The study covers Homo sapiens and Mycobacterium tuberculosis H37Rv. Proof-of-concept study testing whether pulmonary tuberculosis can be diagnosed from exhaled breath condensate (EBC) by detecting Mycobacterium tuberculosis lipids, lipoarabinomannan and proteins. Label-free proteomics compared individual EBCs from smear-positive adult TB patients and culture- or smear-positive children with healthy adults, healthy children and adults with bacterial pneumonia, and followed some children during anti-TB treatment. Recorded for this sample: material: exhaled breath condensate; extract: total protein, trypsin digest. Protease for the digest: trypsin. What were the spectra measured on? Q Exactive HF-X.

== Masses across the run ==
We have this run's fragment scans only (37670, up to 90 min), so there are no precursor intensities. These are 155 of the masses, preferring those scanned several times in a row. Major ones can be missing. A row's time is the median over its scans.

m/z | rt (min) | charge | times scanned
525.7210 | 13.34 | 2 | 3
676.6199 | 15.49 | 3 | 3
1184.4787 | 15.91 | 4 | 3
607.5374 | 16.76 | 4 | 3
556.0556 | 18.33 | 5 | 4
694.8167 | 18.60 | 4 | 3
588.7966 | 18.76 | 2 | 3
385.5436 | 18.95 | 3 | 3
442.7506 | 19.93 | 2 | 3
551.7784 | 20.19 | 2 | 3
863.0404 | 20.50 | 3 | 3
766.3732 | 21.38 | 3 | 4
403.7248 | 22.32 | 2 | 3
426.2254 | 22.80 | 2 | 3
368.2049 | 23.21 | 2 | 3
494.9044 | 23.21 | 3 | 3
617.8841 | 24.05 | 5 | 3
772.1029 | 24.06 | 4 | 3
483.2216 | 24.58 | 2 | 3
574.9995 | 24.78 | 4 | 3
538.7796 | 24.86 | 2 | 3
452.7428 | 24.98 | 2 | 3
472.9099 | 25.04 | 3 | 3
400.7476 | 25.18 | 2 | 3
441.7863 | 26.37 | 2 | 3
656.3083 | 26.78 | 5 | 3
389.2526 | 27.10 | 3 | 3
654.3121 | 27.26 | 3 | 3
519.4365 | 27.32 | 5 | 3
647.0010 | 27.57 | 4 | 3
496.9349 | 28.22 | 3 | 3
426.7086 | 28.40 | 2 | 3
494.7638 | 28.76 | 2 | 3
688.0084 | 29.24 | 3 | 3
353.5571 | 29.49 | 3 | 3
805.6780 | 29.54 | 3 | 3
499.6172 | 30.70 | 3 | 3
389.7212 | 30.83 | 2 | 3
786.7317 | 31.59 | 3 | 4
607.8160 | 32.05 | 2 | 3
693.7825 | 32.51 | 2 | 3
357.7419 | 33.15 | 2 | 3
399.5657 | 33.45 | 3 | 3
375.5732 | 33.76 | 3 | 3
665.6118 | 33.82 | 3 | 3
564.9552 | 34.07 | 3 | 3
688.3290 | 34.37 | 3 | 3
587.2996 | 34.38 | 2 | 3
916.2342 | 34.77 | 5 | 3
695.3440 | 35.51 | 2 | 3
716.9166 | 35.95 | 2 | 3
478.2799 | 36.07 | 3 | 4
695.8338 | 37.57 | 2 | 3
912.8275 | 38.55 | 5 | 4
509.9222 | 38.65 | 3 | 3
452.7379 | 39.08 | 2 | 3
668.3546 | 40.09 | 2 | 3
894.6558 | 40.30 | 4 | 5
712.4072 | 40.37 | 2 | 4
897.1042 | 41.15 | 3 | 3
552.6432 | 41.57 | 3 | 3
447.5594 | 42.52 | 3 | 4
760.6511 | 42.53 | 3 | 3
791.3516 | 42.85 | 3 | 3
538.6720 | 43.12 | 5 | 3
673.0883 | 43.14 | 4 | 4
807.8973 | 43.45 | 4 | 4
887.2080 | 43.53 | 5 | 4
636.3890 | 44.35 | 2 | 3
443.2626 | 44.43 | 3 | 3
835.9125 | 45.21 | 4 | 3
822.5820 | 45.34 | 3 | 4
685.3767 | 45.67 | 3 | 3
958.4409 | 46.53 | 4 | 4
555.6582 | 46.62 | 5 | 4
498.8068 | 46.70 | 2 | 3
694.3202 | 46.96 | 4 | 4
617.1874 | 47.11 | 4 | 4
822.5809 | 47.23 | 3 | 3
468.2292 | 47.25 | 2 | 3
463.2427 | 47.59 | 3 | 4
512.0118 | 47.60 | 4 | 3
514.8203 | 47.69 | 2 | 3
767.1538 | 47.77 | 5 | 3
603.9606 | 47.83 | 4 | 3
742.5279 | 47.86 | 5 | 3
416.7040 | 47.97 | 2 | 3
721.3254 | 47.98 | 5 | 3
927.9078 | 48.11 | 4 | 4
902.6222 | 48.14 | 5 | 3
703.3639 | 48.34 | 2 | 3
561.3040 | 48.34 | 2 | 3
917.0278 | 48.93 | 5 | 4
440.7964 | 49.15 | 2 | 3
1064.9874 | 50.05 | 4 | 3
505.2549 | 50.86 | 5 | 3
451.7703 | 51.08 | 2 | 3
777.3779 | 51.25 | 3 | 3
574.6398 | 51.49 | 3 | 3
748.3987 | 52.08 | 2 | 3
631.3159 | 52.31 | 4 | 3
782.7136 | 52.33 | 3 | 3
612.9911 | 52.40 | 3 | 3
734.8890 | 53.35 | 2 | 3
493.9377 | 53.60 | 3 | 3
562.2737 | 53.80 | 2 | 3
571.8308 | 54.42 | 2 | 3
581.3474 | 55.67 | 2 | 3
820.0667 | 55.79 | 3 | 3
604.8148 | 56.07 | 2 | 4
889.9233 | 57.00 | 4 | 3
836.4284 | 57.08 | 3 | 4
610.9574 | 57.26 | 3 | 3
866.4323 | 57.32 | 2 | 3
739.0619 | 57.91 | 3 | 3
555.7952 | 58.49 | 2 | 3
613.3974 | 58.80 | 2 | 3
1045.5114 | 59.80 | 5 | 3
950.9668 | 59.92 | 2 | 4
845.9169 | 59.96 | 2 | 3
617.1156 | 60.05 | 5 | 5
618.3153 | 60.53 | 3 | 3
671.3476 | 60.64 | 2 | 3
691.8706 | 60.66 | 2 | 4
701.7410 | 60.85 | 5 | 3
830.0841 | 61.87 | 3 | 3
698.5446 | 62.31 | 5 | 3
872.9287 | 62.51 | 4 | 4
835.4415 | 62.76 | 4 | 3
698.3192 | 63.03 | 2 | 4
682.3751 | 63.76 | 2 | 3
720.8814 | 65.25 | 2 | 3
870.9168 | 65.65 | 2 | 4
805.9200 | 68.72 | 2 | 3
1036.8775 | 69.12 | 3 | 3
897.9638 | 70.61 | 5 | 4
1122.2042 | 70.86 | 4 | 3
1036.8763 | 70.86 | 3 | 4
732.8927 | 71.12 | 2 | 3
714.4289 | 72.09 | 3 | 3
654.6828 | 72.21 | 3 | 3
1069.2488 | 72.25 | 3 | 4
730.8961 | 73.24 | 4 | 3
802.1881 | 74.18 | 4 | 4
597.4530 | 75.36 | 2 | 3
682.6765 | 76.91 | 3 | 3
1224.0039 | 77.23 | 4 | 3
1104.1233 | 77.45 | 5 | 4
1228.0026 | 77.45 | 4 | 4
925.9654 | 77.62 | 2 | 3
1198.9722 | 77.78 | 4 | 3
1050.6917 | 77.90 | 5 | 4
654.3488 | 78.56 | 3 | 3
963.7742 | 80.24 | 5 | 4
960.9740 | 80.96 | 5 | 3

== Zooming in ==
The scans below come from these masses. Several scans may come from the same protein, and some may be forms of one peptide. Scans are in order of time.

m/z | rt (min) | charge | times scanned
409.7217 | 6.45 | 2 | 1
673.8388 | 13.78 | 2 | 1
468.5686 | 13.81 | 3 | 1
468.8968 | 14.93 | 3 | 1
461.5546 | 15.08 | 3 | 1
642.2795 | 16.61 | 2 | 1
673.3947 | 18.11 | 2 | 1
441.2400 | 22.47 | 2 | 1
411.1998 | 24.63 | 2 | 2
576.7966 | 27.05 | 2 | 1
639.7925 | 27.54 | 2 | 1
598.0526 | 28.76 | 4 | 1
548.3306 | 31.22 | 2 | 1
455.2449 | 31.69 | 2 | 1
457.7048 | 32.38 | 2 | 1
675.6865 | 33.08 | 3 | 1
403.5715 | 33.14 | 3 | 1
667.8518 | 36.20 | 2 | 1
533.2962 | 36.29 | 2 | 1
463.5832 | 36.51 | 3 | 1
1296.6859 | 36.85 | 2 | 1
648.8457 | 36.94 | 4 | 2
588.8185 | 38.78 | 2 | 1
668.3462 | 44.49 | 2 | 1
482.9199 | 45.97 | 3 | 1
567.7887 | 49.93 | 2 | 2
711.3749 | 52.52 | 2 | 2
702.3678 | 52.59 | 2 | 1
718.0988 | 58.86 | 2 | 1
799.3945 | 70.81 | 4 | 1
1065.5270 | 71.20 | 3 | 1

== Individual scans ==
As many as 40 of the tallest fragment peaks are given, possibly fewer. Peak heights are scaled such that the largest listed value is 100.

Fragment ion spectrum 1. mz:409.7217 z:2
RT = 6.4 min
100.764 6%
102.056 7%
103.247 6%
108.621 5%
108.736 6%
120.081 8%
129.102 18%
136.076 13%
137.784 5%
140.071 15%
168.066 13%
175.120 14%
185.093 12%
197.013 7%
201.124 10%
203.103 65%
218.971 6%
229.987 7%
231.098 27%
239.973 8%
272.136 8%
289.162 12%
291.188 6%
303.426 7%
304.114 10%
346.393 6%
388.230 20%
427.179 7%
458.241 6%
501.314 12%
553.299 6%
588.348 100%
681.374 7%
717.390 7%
Assignment: TESLVNR
Reliability: 0.99
From: Albumin (ALB, P02768)
Marked peaks: 175.120 = y1 | 289.162 = y2 | 388.230 = y3 | 501.314 = y4 | 588.348 = y5 | 717.390 = y6 | 231.098 = b2 | 272.136 = y2-NH3 | 203.103 = a2 | 201.124 = SL internal | 102.056 = Imm-E

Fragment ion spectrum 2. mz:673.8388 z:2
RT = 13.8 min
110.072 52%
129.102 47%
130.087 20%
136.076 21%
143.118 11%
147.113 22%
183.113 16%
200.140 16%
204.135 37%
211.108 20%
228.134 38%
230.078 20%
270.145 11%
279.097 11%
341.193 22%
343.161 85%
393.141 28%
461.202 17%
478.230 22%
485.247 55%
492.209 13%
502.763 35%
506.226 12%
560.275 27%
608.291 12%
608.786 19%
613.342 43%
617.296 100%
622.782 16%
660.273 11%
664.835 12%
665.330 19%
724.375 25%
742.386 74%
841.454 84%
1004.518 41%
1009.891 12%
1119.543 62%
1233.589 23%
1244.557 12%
Assignment: INDYVEKGSHGK
Reliability: 0.99
Marked peaks: 147.113 = y1 | 204.135 = y2 | 341.193 = y3 | 485.247 = y5 | 613.342 = y6 | 742.386 = y7 | 841.454 = y8 | 1004.518 = y9 | 502.763 = y9 2+ | 1119.543 = y10 | 560.275 = y10 2+ | 1233.589 = y11 | 617.296 = y11 2+ | 228.134 = b2 | 343.161 = b3 | 506.226 = b4 | 129.102 = y1-H2O | 130.087 = y1-NH3 | 724.375 = y7-H2O | 608.291 = y11-H2O 2+ | 608.786 = y11-NH3 2+ | 211.108 = b2-NH3 | 200.140 = a2 | 478.230 = a4 | 664.835 = precursor-H2O 2+ | 665.330 = precursor-NH3 2+ | 230.078 = ND internal | 279.097 = DY internal | 393.141 = NDY internal | 492.209 = NDYV internal | 110.072 = Imm-H | 136.076 = Imm-Y

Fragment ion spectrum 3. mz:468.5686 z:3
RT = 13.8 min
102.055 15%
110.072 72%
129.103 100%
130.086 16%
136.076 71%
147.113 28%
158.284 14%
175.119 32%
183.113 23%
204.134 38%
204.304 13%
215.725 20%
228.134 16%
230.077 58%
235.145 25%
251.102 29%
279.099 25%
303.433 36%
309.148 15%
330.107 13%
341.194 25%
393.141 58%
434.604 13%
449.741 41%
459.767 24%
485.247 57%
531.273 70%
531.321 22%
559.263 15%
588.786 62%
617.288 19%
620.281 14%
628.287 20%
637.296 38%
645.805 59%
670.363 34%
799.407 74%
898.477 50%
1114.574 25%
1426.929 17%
Relative to scan 2, this peptide measures about 57.02 Da heavier. Recurring here: scan 2's b2, y1, y2, y3 and y5. Shifted by that mass, divided by the ion's charge: that scan's y6 to 670.363, y7 to 799.407, y8 to 898.477, y9 2+ to 531.273, y10 2+ to 588.786.
Assignment: INDYVEK[Carbamidomethyl]GSHGK
Reliability: 0.75
Lower-ranked matches: something else (0.25)
Marked peaks: 147.113 = y1 | 204.134 = y2 | 341.194 = y3 | 485.247 = y5 | 670.363 = y6 | 799.407 = y7 | 898.477 = y8 | 449.741 = y8 2+ | 531.273 = y9 2+ | 588.786 = y10 2+ | 645.805 = y11 2+ | 228.134 = b2 | 129.103 = y1-H2O | 130.086 = y1-NH3 | 637.296 = y11-NH3 2+ | 230.077 = ND internal | 251.102 = DY-CO internal | 279.099 = DY internal | 393.141 = NDY internal | 102.055 = Imm-E | 110.072 = Imm-H | 136.076 = Imm-Y

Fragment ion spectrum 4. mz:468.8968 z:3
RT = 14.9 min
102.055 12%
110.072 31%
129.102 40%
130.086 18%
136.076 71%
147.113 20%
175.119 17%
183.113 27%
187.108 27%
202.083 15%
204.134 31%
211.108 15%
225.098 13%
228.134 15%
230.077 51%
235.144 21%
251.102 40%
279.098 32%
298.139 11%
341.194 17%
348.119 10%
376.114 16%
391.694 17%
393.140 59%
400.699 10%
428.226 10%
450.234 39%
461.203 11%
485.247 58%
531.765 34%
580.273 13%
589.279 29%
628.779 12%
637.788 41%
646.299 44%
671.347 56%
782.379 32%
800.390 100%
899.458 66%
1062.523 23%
Relative to scan 2, this peptide measures about 58.01 Da heavier. Recurring here: that scan's b2, y1, y2, y3 and y5. Moved by the same mass, divided by the ion's charge: that scan's y6 to 671.347, y7 to 800.390, y8 to 899.458, y9 to 1062.523, y9 2+ to 531.765.
Assignment: INDYVEK[Carboxymethyl]GSHGK
Reliability: 0.75
Lower-ranked matches: something else (0.25)
Marked peaks: 147.113 = y1 | 204.134 = y2 | 341.194 = y3 | 428.226 = y4 | 485.247 = y5 | 671.347 = y6 | 800.390 = y7 | 400.699 = y7 2+ | 899.458 = y8 | 450.234 = y8 2+ | 1062.523 = y9 | 531.765 = y9 2+ | 589.279 = y10 2+ | 646.299 = y11 2+ | 228.134 = b2 | 129.102 = y1-H2O | 130.086 = y1-NH3 | 187.108 = y2-NH3 | 782.379 = y7-H2O | 391.694 = y7-H2O 2+ | 580.273 = y10-H2O 2+ | 637.788 = y11-NH3 2+ | 211.108 = b2-NH3 | 202.083 = ND-CO internal | 225.098 = SH internal | 230.077 = ND internal | 251.102 = DY-CO internal | 279.098 = DY internal | 393.140 = NDY internal | 102.055 = Imm-E | 110.072 = Imm-H | 136.076 = Imm-Y

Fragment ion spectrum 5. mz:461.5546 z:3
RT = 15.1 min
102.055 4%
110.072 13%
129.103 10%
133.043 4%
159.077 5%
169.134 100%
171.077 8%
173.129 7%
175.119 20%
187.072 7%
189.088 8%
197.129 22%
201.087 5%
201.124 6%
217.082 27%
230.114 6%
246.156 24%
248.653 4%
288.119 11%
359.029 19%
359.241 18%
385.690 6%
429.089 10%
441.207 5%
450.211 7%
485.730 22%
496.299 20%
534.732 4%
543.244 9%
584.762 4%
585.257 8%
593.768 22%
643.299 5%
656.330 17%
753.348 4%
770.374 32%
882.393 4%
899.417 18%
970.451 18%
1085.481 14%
Assignment: PVTDAENC[Carbamidomethyl]HLAR
Reliability: 0.99
Marked peaks: 175.119 = y1 | 246.156 = y2 | 359.241 = y3 | 496.299 = y4 | 248.653 = y4 2+ | 656.330 = y5 | 770.374 = y6 | 385.690 = y6 2+ | 899.417 = y7 | 450.211 = y7 2+ | 970.451 = y8 | 485.730 = y8 2+ | 1085.481 = y9 | 543.244 = y9 2+ | 593.768 = y10 2+ | 643.299 = y11 2+ | 197.129 = b2 | 753.348 = y6-NH3 | 882.393 = y7-NH3 | 441.207 = y7-H2O 2+ | 534.732 = y9-NH3 2+ | 584.762 = y10-H2O 2+ | 585.257 = y10-NH3 2+ | 169.134 = a2 | 159.077 = DA-CO internal | 173.129 = VT-CO internal | 187.072 = DA internal | 189.088 = TD-CO internal | 201.087 = AE internal | 201.124 = VT internal | 217.082 = TD internal | 288.119 = TDA internal | 102.055 = Imm-E | 110.072 = Imm-H | 133.043 = Imm-C(cam)

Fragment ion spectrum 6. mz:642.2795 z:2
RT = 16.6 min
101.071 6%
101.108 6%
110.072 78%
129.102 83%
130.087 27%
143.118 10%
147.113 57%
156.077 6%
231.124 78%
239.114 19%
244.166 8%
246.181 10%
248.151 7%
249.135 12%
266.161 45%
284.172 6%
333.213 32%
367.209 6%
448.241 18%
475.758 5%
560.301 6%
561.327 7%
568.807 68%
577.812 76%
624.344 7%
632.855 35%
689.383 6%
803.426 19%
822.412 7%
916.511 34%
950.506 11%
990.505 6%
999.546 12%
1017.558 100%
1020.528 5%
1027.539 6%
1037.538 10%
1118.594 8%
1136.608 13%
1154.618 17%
Assignment: DTSHQEAAC[Carbamidomethyl]HK
Reliability: 0.50
Lower-ranked matches: something else (0.50)
Marked peaks: 147.113 = y1 | 284.172 = y2 | 129.102 = y1-H2O | 130.087 = y1-NH3 | 266.161 = y2-H2O | 101.071 = Imm-Q | 101.108 = Imm-K | 110.072 = Imm-H

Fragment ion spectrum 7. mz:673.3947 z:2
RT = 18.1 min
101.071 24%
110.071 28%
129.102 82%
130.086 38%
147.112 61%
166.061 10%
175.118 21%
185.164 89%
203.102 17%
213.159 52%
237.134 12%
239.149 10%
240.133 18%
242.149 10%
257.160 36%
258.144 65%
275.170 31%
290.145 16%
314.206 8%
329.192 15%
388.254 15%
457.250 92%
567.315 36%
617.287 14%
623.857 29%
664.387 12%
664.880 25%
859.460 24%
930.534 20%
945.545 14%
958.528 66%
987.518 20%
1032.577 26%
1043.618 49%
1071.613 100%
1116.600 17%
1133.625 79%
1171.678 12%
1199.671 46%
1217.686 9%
Assignment: KESSAVLSRIQK
Reliability: 0.90
From: DENN domain-containing protein 2B (DENND2B, P78524)
Marked peaks: 147.112 = y1 | 275.170 = y2 | 388.254 = y3 | 1217.686 = y11 | 258.144 = b2 | 958.528 = b9 | 1071.613 = b10 | 1199.671 = b11 | 129.102 = y1-H2O | 130.086 = y1-NH3 | 257.160 = y2-H2O | 240.133 = b2-H2O | 930.534 = a9 | 1043.618 = a10 | 1171.678 = a11 | 664.387 = precursor-H2O 2+ | 664.880 = precursor-NH3 2+ | 101.071 = Imm-Q

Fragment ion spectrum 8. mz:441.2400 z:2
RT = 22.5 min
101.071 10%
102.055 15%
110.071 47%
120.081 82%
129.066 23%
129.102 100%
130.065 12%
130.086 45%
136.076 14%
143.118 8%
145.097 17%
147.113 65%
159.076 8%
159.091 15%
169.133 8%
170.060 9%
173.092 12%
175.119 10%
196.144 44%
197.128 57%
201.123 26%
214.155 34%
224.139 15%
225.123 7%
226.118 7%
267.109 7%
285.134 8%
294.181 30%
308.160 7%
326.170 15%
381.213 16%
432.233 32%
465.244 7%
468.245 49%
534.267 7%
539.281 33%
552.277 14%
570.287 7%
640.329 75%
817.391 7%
Assignment: QITASSFK
Reliability: 0.99
Marked peaks: 147.113 = y1 | 294.181 = y2 | 381.213 = y3 | 468.245 = y4 | 539.281 = y5 | 640.329 = y6 | 129.102 = y1-H2O | 130.086 = y1-NH3 | 224.139 = b2-H2O | 225.123 = b2-NH3 | 326.170 = b3-NH3 | 570.287 = b6-H2O | 101.071 = a1 | 214.155 = a2 | 432.233 = precursor-H2O 2+ | 145.097 = TA-CO internal | 159.076 = AS internal | 173.092 = TA internal | 120.081 = Imm-F

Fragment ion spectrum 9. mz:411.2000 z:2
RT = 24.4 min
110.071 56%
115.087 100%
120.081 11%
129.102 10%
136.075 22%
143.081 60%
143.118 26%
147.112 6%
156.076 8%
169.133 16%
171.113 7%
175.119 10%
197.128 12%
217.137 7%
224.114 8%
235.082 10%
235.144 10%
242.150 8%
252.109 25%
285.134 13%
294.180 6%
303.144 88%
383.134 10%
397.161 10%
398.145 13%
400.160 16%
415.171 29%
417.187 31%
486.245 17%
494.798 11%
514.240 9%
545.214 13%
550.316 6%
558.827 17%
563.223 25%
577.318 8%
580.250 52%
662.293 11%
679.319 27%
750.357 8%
Assignment: AAVYNHF
Reliability: 0.99
Marked peaks: 303.144 = y2 | 417.187 = y3 | 580.250 = y4 | 679.319 = y5 | 750.357 = y6 | 143.081 = b2 | 242.150 = b3 | 285.134 = y2-H2O | 400.160 = y3-NH3 | 563.223 = y4-NH3 | 662.293 = y5-NH3 | 115.087 = a2 | 143.118 = AV-CO internal | 171.113 = AV internal | 224.114 = NH-CO internal | 252.109 = NH internal | 415.171 = YNH internal | 514.240 = VYNH internal | 110.071 = Imm-H | 120.081 = Imm-F | 136.075 = Imm-Y

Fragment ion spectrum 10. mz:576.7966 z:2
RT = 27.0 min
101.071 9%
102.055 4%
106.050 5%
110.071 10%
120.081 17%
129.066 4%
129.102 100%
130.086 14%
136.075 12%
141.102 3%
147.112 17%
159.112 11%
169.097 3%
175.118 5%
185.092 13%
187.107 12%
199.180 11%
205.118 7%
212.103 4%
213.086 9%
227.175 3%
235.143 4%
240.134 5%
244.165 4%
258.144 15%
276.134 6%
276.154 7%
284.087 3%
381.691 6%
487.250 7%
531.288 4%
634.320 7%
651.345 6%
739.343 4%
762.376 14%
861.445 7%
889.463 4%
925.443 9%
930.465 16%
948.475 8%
Assignment: KTEQFQVSVS
Reliability: 0.99
Marked peaks: 106.050 = y1 | 205.118 = y2 | 487.250 = b4 | 634.320 = b5 | 762.376 = b6 | 381.691 = b6 2+ | 861.445 = b7 | 948.475 = b8 | 187.107 = y2-H2O | 930.465 = b8-H2O | 101.071 = Imm-Q | 102.055 = Imm-E | 120.081 = Imm-F

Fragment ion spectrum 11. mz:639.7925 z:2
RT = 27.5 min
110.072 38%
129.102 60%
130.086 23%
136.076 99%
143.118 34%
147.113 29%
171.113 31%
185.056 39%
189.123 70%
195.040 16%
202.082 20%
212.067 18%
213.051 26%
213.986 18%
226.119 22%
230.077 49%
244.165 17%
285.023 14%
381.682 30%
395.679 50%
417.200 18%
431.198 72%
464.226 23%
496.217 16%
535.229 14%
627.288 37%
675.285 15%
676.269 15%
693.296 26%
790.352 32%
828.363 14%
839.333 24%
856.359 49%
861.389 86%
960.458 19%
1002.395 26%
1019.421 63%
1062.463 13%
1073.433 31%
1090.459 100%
Assignment: DNPQTHYYAVA
Reliability: 0.99
Marked peaks: 189.123 = y2 | 230.077 = b2 | 693.296 = b6 | 856.359 = b7 | 1019.421 = b8 | 1090.459 = b9 | 171.113 = y2-H2O | 212.067 = b2-H2O | 213.051 = b2-NH3 | 675.285 = b6-H2O | 676.269 = b6-NH3 | 839.333 = b7-NH3 | 1002.395 = b8-NH3 | 1073.433 = b9-NH3 | 202.082 = a2 | 828.363 = a7 | 1062.463 = a9 | 226.119 = PQ internal | 464.226 = PQTH internal | 535.229 = HYYA internal | 627.288 = PQTHY internal | 790.352 = PQTHYY internal | 110.072 = Imm-H | 136.076 = Imm-Y

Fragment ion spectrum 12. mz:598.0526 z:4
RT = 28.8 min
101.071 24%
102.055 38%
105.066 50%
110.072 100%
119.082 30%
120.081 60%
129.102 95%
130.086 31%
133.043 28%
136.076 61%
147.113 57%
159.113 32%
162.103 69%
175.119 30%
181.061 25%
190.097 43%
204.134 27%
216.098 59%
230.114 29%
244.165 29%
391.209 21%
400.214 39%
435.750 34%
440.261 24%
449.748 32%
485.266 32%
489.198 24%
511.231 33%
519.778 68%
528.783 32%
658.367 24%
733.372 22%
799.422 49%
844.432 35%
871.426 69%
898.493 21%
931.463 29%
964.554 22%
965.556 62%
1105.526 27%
Assignment: LRHTFSGVASVESSSGEAFHVGK
Reliability: 0.99
Marked peaks: 147.113 = y1 | 204.134 = y2 | 440.261 = y4 | 658.367 = y6 | 844.432 = y8 | 931.463 = y9 | 1105.526 = y11 | 799.422 = b7 | 400.214 = b7 2+ | 898.493 = b8 | 449.748 = b8 2+ | 485.266 = b9 2+ | 528.783 = b10 2+ | 129.102 = y1-H2O | 130.086 = y1-NH3 | 391.209 = b7-H2O 2+ | 519.778 = b10-H2O 2+ | 102.055 = Imm-E | 110.072 = Imm-H | 120.081 = Imm-F

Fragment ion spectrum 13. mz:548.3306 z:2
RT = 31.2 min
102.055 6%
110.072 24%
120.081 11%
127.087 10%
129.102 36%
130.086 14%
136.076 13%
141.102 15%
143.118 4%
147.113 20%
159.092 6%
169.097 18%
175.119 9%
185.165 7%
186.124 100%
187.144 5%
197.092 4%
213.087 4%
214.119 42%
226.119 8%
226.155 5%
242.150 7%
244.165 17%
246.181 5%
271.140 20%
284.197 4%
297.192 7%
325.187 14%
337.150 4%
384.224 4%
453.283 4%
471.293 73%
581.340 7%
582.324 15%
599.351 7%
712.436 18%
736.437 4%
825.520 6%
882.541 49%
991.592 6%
Assignment: NVGLIQPGAVK
Reliability: 0.99
Marked peaks: 147.113 = y1 | 246.181 = y2 | 471.293 = y5 | 599.351 = y6 | 712.436 = y7 | 825.520 = y8 | 882.541 = y9 | 214.119 = b2 | 271.140 = b3 | 384.224 = b4 | 129.102 = y1-H2O | 130.086 = y1-NH3 | 582.324 = y6-NH3 | 197.092 = b2-NH3 | 186.124 = a2 | 226.119 = QP internal | 242.150 = IQ internal | 284.197 = GLI internal | 325.187 = PGAV internal

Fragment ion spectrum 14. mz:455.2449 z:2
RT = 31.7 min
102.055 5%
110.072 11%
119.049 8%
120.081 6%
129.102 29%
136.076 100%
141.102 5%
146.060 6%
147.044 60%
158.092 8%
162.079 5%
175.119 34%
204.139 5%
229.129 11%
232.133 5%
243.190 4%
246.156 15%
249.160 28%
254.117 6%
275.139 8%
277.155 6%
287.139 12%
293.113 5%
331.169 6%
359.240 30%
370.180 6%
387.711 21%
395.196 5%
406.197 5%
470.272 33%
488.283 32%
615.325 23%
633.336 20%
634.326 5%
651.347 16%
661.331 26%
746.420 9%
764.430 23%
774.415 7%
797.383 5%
Assignment: unassigned

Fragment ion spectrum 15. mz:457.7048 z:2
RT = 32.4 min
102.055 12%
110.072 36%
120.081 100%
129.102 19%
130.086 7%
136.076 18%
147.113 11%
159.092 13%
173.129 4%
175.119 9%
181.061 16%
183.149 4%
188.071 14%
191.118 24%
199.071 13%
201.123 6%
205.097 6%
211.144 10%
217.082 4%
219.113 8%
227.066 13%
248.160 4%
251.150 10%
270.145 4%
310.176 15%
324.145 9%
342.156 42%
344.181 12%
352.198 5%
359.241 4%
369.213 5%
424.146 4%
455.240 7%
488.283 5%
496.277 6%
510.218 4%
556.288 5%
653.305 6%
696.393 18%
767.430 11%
Assignment: EDNTIHW
Reliability: 0.99
Marked peaks: 205.097 = y1 | 342.156 = y2 | 455.240 = y3 | 556.288 = y4 | 324.145 = y2-H2O | 653.305 = y5-NH3 | 227.066 = b2-H2O | 102.055 = a1 | 217.082 = a2 | 352.198 = TIH internal | 110.072 = Imm-H | 159.092 = Imm-W

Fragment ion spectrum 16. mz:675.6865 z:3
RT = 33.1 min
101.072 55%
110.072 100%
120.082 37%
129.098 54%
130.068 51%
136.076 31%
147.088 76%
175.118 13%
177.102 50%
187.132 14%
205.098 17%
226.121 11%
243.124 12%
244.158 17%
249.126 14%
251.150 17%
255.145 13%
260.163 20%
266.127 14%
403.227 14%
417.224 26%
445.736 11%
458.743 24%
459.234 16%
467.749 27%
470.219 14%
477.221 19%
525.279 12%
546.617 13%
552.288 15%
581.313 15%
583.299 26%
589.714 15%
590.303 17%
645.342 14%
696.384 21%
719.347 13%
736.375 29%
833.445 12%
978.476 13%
Assignment: GFQHLLHTLNQPNHQLQ
Reliability: 0.99
Marked peaks: 260.163 = y2 | 525.279 = y4 | 736.375 = y6 | 978.476 = y8 | 205.098 = b2 | 470.219 = b4 | 583.299 = b5 | 696.384 = b6 | 833.445 = b7 | 417.224 = b7 2+ | 467.749 = b8 2+ | 581.313 = b10 2+ | 645.342 = b11 2+ | 719.347 = y6-NH3 | 458.743 = b8-H2O 2+ | 459.234 = b8-NH3 2+ | 177.102 = a2 | 226.121 = QP internal | 251.150 = HL internal | 266.127 = QH internal | 477.221 = QPNH internal | 590.303 = PNHQL internal | 101.072 = Imm-Q | 110.072 = Imm-H | 120.082 = Imm-F

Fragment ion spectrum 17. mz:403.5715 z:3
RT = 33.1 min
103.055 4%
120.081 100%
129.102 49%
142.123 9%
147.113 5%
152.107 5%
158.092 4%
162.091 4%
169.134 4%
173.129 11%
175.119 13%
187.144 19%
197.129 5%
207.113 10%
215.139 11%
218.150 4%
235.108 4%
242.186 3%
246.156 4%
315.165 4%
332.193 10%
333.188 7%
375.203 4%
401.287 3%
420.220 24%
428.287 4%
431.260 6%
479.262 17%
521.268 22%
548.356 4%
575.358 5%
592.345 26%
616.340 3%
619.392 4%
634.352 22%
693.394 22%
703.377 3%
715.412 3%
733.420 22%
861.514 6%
Assignment: no reliable match

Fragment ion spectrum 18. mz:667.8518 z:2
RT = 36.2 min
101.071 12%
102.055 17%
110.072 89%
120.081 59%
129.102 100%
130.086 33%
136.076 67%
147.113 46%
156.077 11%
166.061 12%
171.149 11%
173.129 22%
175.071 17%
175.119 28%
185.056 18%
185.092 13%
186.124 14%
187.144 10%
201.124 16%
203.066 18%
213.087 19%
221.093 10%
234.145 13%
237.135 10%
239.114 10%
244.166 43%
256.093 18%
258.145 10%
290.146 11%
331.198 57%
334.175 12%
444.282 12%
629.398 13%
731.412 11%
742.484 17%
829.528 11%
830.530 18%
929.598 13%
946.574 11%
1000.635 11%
Assignment: DSADGFLK[Carbamidomethyl]IPSK
Reliability: 0.90
Marked peaks: 147.113 = y1 | 234.145 = y2 | 331.198 = y3 | 444.282 = y4 | 629.398 = y5 | 742.484 = y6 | 946.574 = y8 | 203.066 = b2 | 129.102 = y1-H2O | 130.086 = y1-NH3 | 185.056 = b2-H2O | 256.093 = b3-H2O | 175.071 = a2 | 120.081 = Imm-F

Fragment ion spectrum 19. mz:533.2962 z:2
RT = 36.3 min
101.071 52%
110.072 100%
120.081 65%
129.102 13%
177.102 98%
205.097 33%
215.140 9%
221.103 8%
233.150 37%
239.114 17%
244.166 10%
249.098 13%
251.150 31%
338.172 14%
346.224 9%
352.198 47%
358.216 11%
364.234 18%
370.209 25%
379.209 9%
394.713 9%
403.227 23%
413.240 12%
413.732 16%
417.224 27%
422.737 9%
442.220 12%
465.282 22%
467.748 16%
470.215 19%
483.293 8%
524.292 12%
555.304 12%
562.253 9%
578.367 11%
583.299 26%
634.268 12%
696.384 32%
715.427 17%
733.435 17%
Compared with scan 16, the neutral mass is about 959.46 Da lighter. Shared peaks include that scan's b2, b4, b5, b6, b7 2+ and b8 2+.
Assignment: GFQHLLHTL
Reliability: 0.99
Marked peaks: 233.150 = y2 | 370.209 = y3 | 483.293 = y4 | 733.435 = y6 | 205.097 = b2 | 470.215 = b4 | 583.299 = b5 | 696.384 = b6 | 417.224 = b7 2+ | 467.748 = b8 2+ | 215.140 = y2-H2O | 352.198 = y3-H2O | 465.282 = y4-H2O | 578.367 = y5-H2O | 715.427 = y6-H2O | 358.216 = y6-H2O 2+ | 422.737 = y7-NH3 2+ | 177.102 = a2 | 442.220 = a4 | 555.304 = a5 | 524.292 = precursor-H2O 2+ | 221.103 = HT-H2O internal | 239.114 = HT internal | 251.150 = HL internal | 364.234 = HLL internal | 379.209 = QHL internal | 101.071 = Imm-Q | 110.072 = Imm-H | 120.081 = Imm-F

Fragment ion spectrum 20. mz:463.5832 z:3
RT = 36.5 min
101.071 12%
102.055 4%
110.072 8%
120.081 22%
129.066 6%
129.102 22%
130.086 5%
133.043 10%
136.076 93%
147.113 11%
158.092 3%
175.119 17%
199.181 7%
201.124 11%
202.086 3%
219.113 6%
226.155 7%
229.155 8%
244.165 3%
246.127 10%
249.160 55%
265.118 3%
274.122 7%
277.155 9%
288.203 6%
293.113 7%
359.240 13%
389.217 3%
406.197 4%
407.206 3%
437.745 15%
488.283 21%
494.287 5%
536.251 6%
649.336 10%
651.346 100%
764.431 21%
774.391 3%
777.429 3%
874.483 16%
Assignment: GAC[Carbamidomethyl]LLPKIETMR
Reliability: 0.99
Marked peaks: 175.119 = y1 | 407.206 = y3 | 536.251 = y4 | 649.336 = y5 | 777.429 = y6 | 389.217 = y6 2+ | 874.483 = y7 | 437.745 = y7 2+ | 494.287 = y8 2+ | 129.066 = b2 | 158.092 = y1-NH3 | 101.071 = a2 | 102.055 = Imm-E | 133.043 = Imm-C(cam)
Probable second peptide in the scan: YLYEIAR (2+), giving 277.155 = b2 | 359.240 = y3 | 488.283 = y4 | 651.346 = y5 | 764.431 = y6

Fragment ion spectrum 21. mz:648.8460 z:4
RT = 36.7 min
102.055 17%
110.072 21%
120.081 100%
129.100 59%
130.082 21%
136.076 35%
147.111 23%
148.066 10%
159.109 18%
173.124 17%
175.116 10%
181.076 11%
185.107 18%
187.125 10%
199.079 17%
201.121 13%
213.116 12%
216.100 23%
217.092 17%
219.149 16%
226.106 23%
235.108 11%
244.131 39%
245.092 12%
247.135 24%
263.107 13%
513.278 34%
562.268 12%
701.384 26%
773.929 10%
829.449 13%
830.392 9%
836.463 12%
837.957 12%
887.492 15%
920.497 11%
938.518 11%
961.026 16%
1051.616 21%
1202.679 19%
Assignment: NEESLVFVQTDKPIYKPEQTVK
Reliability: 0.90
Marked peaks: 147.111 = y1 | 701.384 = y6 | 1202.679 = y10 | 773.929 = y13 2+ | 837.957 = y14 2+ | 887.492 = y15 2+ | 961.026 = y16 2+ | 829.449 = y14-NH3 2+ | 216.100 = a2 | 102.055 = Imm-E | 120.081 = Imm-F | 136.076 = Imm-Y

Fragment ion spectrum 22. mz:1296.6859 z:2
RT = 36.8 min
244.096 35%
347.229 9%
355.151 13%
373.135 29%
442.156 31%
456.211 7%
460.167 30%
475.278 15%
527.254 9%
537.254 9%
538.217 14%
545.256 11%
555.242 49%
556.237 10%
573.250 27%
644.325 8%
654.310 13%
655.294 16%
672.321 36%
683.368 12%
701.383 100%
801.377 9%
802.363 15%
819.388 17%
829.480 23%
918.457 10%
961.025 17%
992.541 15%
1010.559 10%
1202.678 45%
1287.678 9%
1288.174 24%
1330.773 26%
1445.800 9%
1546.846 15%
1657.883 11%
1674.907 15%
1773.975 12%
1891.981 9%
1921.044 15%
The same neutral mass as scan 21, in a different charge state and at about the same time. Shared peaks include scan 21's y6, y10 and y16 2+.
Assignment: NEESLVFVQTDKPIYKPEQTVK
Reliability: 0.99
Marked peaks: 347.229 = y3 | 701.383 = y6 | 829.480 = y7 | 992.541 = y8 | 1202.678 = y10 | 1330.773 = y11 | 1445.800 = y12 | 1546.846 = y13 | 1674.907 = y14 | 1773.975 = y15 | 1921.044 = y16 | 961.025 = y16 2+ | 1010.559 = y17 2+ | 244.096 = b2 | 373.135 = b3 | 460.167 = b4 | 573.250 = b5 | 672.321 = b6 | 819.388 = b7 | 918.457 = b8 | 1891.981 = b16 | 683.368 = y6-H2O | 1657.883 = y14-NH3 | 442.156 = b4-H2O | 555.242 = b5-H2O | 654.310 = b6-H2O | 655.294 = b6-NH3 | 801.377 = b7-H2O | 802.363 = b7-NH3 | 545.256 = a5 | 644.325 = a6 | 1287.678 = precursor-H2O 2+ | 1288.174 = precursor-NH3 2+ | 456.211 = PEQT internal

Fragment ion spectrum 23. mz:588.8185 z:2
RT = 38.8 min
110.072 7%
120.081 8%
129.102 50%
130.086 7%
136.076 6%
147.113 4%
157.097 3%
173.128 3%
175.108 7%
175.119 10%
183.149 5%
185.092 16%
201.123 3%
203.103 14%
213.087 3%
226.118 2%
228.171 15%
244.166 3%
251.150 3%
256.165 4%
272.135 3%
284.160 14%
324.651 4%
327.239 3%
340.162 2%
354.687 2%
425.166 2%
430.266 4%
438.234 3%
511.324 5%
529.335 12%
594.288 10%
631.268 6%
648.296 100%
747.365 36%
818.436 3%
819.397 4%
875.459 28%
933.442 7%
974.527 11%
Assignment: TTVKVPMMNR
Reliability: 0.99
Marked peaks: 175.119 = y1 | 648.296 = y5 | 324.651 = y5 2+ | 747.365 = y6 | 875.459 = y7 | 438.234 = y7 2+ | 974.527 = y8 | 203.103 = b2 | 430.266 = b4 | 529.335 = b5 | 272.135 = y2-NH3 | 631.268 = y5-NH3 | 185.092 = b2-H2O | 284.160 = b3-H2O | 511.324 = b5-H2O | 256.165 = b5-H2O 2+ | 175.108 = a2 | 173.128 = TV-CO internal | 201.123 = TV internal | 228.171 = VK internal | 327.239 = VKV internal

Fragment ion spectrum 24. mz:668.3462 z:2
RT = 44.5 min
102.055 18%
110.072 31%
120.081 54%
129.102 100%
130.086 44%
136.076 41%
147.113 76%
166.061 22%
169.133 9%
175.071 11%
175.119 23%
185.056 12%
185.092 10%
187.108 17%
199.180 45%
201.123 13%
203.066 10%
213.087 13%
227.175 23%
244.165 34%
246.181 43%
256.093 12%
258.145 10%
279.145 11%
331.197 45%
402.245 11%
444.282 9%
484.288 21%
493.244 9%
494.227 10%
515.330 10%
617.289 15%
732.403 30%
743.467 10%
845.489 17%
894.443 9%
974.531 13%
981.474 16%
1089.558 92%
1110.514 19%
Assignment: DSADGFLK[Carboxymethyl]IPSK
Reliability: 0.40
Lower-ranked matches: something else (0.60)
Marked peaks: 147.113 = y1 | 331.197 = y3 | 444.282 = y4 | 743.467 = y6 | 203.066 = b2 | 129.102 = y1-H2O | 130.086 = y1-NH3 | 185.056 = b2-H2O | 256.093 = b3-H2O | 175.071 = a2 | 120.081 = Imm-F

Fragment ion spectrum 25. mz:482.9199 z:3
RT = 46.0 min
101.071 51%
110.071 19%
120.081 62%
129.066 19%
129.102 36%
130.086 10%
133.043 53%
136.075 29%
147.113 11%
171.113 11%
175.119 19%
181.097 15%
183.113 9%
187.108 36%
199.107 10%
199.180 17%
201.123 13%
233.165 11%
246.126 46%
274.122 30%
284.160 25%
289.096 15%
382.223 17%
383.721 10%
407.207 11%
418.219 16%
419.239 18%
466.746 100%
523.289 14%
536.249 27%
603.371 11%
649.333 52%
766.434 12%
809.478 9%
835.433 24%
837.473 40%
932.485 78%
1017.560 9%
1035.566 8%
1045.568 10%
Against scan 20, this peptide measures about 58.01 Da heavier. Recurring here: scan 20's b2, y1, y3, y4 and y5. Shifted by that mass, divided by the ion's charge: that scan's y6 to 835.433, y6 2+ to 418.219, y7 to 932.485, y7 2+ to 466.746, y8 2+ to 523.289.
Assignment: GAC[Carbamidomethyl]LLPK[Carboxymethyl]IETMR
Reliability: 0.75
Lower-ranked matches: something else (0.25)
Marked peaks: 175.119 = y1 | 407.207 = y3 | 536.249 = y4 | 649.333 = y5 | 835.433 = y6 | 418.219 = y6 2+ | 932.485 = y7 | 466.746 = y7 2+ | 1045.568 = y8 | 523.289 = y8 2+ | 129.066 = b2 | 289.096 = b3 | 101.071 = a2 | 246.126 = C[Carbamidomethyl]L-CO internal | 274.122 = C[Carbamidomethyl]L internal | 284.160 = PK[Carboxymethyl] internal | 133.043 = Imm-C(cam)

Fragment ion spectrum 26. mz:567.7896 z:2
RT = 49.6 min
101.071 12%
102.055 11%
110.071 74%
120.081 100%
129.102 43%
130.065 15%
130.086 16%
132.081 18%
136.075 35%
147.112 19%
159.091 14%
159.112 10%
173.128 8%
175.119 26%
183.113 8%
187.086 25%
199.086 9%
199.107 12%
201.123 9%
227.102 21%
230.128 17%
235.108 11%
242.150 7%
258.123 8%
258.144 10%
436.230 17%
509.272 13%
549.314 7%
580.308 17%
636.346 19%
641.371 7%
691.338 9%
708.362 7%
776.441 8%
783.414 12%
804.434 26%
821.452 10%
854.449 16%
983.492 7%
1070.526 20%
Assignment: SPELQASFQK
Reliability: 0.99
Marked peaks: 147.112 = y1 | 509.272 = y4 | 580.308 = y5 | 708.362 = y6 | 821.452 = y7 | 129.102 = y1-H2O | 130.086 = y1-NH3 | 258.144 = y2-NH3 | 691.338 = y6-NH3 | 804.434 = y7-NH3 | 101.071 = Imm-Q | 102.055 = Imm-E | 120.081 = Imm-F

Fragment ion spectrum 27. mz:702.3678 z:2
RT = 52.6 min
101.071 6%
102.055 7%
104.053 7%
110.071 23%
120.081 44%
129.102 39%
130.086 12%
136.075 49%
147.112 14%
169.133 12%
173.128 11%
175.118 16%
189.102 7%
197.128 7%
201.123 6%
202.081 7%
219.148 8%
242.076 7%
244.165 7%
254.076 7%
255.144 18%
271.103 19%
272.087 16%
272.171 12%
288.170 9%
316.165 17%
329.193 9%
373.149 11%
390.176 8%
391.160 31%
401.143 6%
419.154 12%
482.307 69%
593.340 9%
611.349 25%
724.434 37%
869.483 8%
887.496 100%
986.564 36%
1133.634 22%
Assignment: SNS[Dehydrated]FVYLEPLPR
Reliability: 0.80
Lower-ranked matches: S[Dehydrated]NSFVYLEPLPR (0.05)
Marked peaks (first sequence): 175.118 = y1 | 272.171 = y2 | 482.307 = y4 | 611.349 = y5 | 724.434 = y6 | 887.496 = y7 | 986.564 = y8 | 1133.634 = y9 | 202.081 = b2 | 271.103 = b3 | 255.144 = y2-NH3 | 593.340 = y5-H2O | 869.483 = y7-H2O | 254.076 = b3-NH3 | 401.143 = b4-NH3 | 316.165 = S[Dehydrated]FV internal | 102.055 = Imm-E | 120.081 = Imm-F | 136.075 = Imm-Y

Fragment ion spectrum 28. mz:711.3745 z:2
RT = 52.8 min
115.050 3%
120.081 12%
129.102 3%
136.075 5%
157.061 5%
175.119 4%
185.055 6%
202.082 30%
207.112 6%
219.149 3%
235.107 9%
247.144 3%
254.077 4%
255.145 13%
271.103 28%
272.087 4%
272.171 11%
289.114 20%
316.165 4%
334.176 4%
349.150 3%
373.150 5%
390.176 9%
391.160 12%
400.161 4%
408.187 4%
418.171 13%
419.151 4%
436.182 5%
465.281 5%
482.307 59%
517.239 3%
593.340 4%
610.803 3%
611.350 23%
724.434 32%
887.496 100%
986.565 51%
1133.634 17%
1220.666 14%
Assignment: SNSFVYLEPLPR
Reliability: 0.99
Marked peaks: 175.119 = y1 | 272.171 = y2 | 482.307 = y4 | 611.350 = y5 | 724.434 = y6 | 887.496 = y7 | 986.565 = y8 | 1133.634 = y9 | 1220.666 = y10 | 202.082 = b2 | 289.114 = b3 | 436.182 = b4 | 255.145 = y2-NH3 | 465.281 = y4-NH3 | 593.340 = y5-H2O | 185.055 = b2-NH3 | 271.103 = b3-H2O | 272.087 = b3-NH3 | 418.171 = b4-H2O | 419.151 = b4-NH3 | 517.239 = b5-H2O | 408.187 = a4 | 207.112 = SF-CO internal | 219.149 = FV-CO internal | 235.107 = SF internal | 247.144 = FV internal | 316.165 = SFV-H2O internal | 334.176 = SFV internal | 349.150 = NSF internal | 120.081 = Imm-F | 136.075 = Imm-Y

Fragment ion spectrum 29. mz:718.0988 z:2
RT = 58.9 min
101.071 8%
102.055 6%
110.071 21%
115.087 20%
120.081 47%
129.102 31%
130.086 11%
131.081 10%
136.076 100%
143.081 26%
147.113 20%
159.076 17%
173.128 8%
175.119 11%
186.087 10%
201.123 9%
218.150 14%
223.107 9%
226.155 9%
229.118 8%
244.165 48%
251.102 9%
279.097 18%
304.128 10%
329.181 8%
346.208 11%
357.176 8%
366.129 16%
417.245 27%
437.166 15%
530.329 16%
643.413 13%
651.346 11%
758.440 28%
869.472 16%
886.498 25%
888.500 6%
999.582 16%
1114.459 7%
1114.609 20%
Assignment: unassigned
A peptide near this m/z would explain some peaks: ASYDLQDLLAQAK (2+), giving 147.113 = y1 | 159.076 = b2 | 218.150 = y2 | 346.208 = y3 | 417.245 = y4 | 437.166 = b4 | 530.329 = y5 | 643.413 = y6 | 758.440 = y7 | 886.498 = y8 | 999.582 = y9 | 1114.609 = y10

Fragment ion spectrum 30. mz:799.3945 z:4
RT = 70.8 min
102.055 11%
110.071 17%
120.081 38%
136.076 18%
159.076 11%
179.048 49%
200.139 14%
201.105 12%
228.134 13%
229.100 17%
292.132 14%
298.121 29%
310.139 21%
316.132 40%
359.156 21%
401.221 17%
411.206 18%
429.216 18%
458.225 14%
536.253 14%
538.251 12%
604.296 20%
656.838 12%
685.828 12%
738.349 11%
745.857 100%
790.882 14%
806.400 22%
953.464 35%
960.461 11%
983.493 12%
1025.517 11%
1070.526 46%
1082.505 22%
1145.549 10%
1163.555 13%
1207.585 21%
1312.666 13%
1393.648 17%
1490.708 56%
Assignment: GTEAVGSTFLEAIPMSLPPDVEFNRPFLC[Carbamidomethyl]
Reliability: 0.90
Marked peaks: 179.048 = y1 | 292.132 = y2 | 536.253 = y4 | 806.400 = y6 | 953.464 = y7 | 1082.505 = y8 | 1393.648 = y11 | 1490.708 = y12 | 745.857 = y12 2+ | 159.076 = b2 | 359.156 = b4 | 458.225 = b5 | 1163.555 = b12 | 1145.549 = b12-H2O | 201.105 = PM-CO internal | 228.134 = AVG internal | 229.100 = PM internal | 298.121 = PMS-H2O internal | 310.139 = PPD internal | 316.132 = PMS internal | 429.216 = IPMS internal | 538.251 = PPDVE internal | 102.055 = Imm-E | 120.081 = Imm-F

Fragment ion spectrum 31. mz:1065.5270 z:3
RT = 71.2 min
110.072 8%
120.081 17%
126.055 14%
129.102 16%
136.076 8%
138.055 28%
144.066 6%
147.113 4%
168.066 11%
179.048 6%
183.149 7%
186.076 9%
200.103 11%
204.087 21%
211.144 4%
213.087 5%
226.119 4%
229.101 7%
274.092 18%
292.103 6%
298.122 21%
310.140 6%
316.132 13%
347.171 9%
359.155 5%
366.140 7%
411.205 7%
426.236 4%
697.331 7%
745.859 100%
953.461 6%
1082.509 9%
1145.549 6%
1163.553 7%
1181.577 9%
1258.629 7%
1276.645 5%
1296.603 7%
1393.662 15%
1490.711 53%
Same neutral mass as scan 30, at another charge and at about the same time. The peaks in common include scan 30's b4, b12, y1, y7, y8, y11, y12 and y12 2+.
Assignment: GTEAVGSTFLEAIPMSLPPDVEFNRPFLC[Carbamidomethyl]
Reliability: 0.90
Marked peaks: 179.048 = y1 | 953.461 = y7 | 1082.509 = y8 | 1181.577 = y9 | 1296.603 = y10 | 1393.662 = y11 | 697.331 = y11 2+ | 1490.711 = y12 | 745.859 = y12 2+ | 359.155 = b4 | 1163.553 = b12 | 1276.645 = b13 | 1145.549 = b12-H2O | 1258.629 = b13-H2O | 183.149 = IP-CO internal | 211.144 = IP internal | 213.087 = PD internal | 229.101 = PM internal | 298.122 = PMS-H2O internal | 310.140 = PPD internal | 316.132 = PMS internal | 120.081 = Imm-F

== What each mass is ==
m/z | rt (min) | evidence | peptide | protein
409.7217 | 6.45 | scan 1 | TESLVNR | ALB
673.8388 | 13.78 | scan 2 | INDYVEKGSHGK | -
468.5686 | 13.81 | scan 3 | INDYVEK[Carbamidomethyl]GSHGK (uncertain) | -
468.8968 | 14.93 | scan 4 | INDYVEK[Carboxymethyl]GSHGK (uncertain) | -
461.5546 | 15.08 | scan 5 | PVTDAENC[Carbamidomethyl]HLAR | -
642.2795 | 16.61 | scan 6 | DTSHQEAAC[Carbamidomethyl]HK (uncertain) | -
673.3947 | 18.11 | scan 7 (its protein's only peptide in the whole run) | KESSAVLSRIQK | DENND2B (rests on one peptide)
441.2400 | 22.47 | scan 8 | QITASSFK | -
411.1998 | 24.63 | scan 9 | AAVYNHF | -
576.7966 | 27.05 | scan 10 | KTEQFQVSVS | -
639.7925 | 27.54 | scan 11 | DNPQTHYYAVA | -
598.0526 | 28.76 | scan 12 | LRHTFSGVASVESSSGEAFHVGK | -
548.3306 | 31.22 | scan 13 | NVGLIQPGAVK | -
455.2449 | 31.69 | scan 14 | no label | -
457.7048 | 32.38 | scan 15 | EDNTIHW | -
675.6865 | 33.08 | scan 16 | GFQHLLHTLNQPNHQLQ | -
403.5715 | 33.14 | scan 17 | no label | -
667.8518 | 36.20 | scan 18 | DSADGFLK[Carbamidomethyl]IPSK | -
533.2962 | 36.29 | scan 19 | GFQHLLHTL | -
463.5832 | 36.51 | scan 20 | GAC[Carbamidomethyl]LLPKIETMR | -
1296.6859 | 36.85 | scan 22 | NEESLVFVQTDKPIYKPEQTVK | -
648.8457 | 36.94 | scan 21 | NEESLVFVQTDKPIYKPEQTVK | -
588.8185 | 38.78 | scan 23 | TTVKVPMMNR | -
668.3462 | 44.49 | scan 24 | DSADGFLK[Carboxymethyl]IPSK (only a guess) | -
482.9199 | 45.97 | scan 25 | GAC[Carbamidomethyl]LLPK[Carboxymethyl]IETMR (uncertain) | -
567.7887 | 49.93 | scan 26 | SPELQASFQK | -
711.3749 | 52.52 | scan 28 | SNSFVYLEPLPR | -
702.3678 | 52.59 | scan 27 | SNS[Dehydrated]FVYLEPLPR (site uncertain) | -
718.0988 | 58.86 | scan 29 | no label | -
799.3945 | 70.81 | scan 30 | GTEAVGSTFLEAIPMSLPPDVEFNRPFLC[Carbamidomethyl] | -
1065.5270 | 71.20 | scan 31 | GTEAVGSTFLEAIPMSLPPDVEFNRPFLC[Carbamidomethyl] | -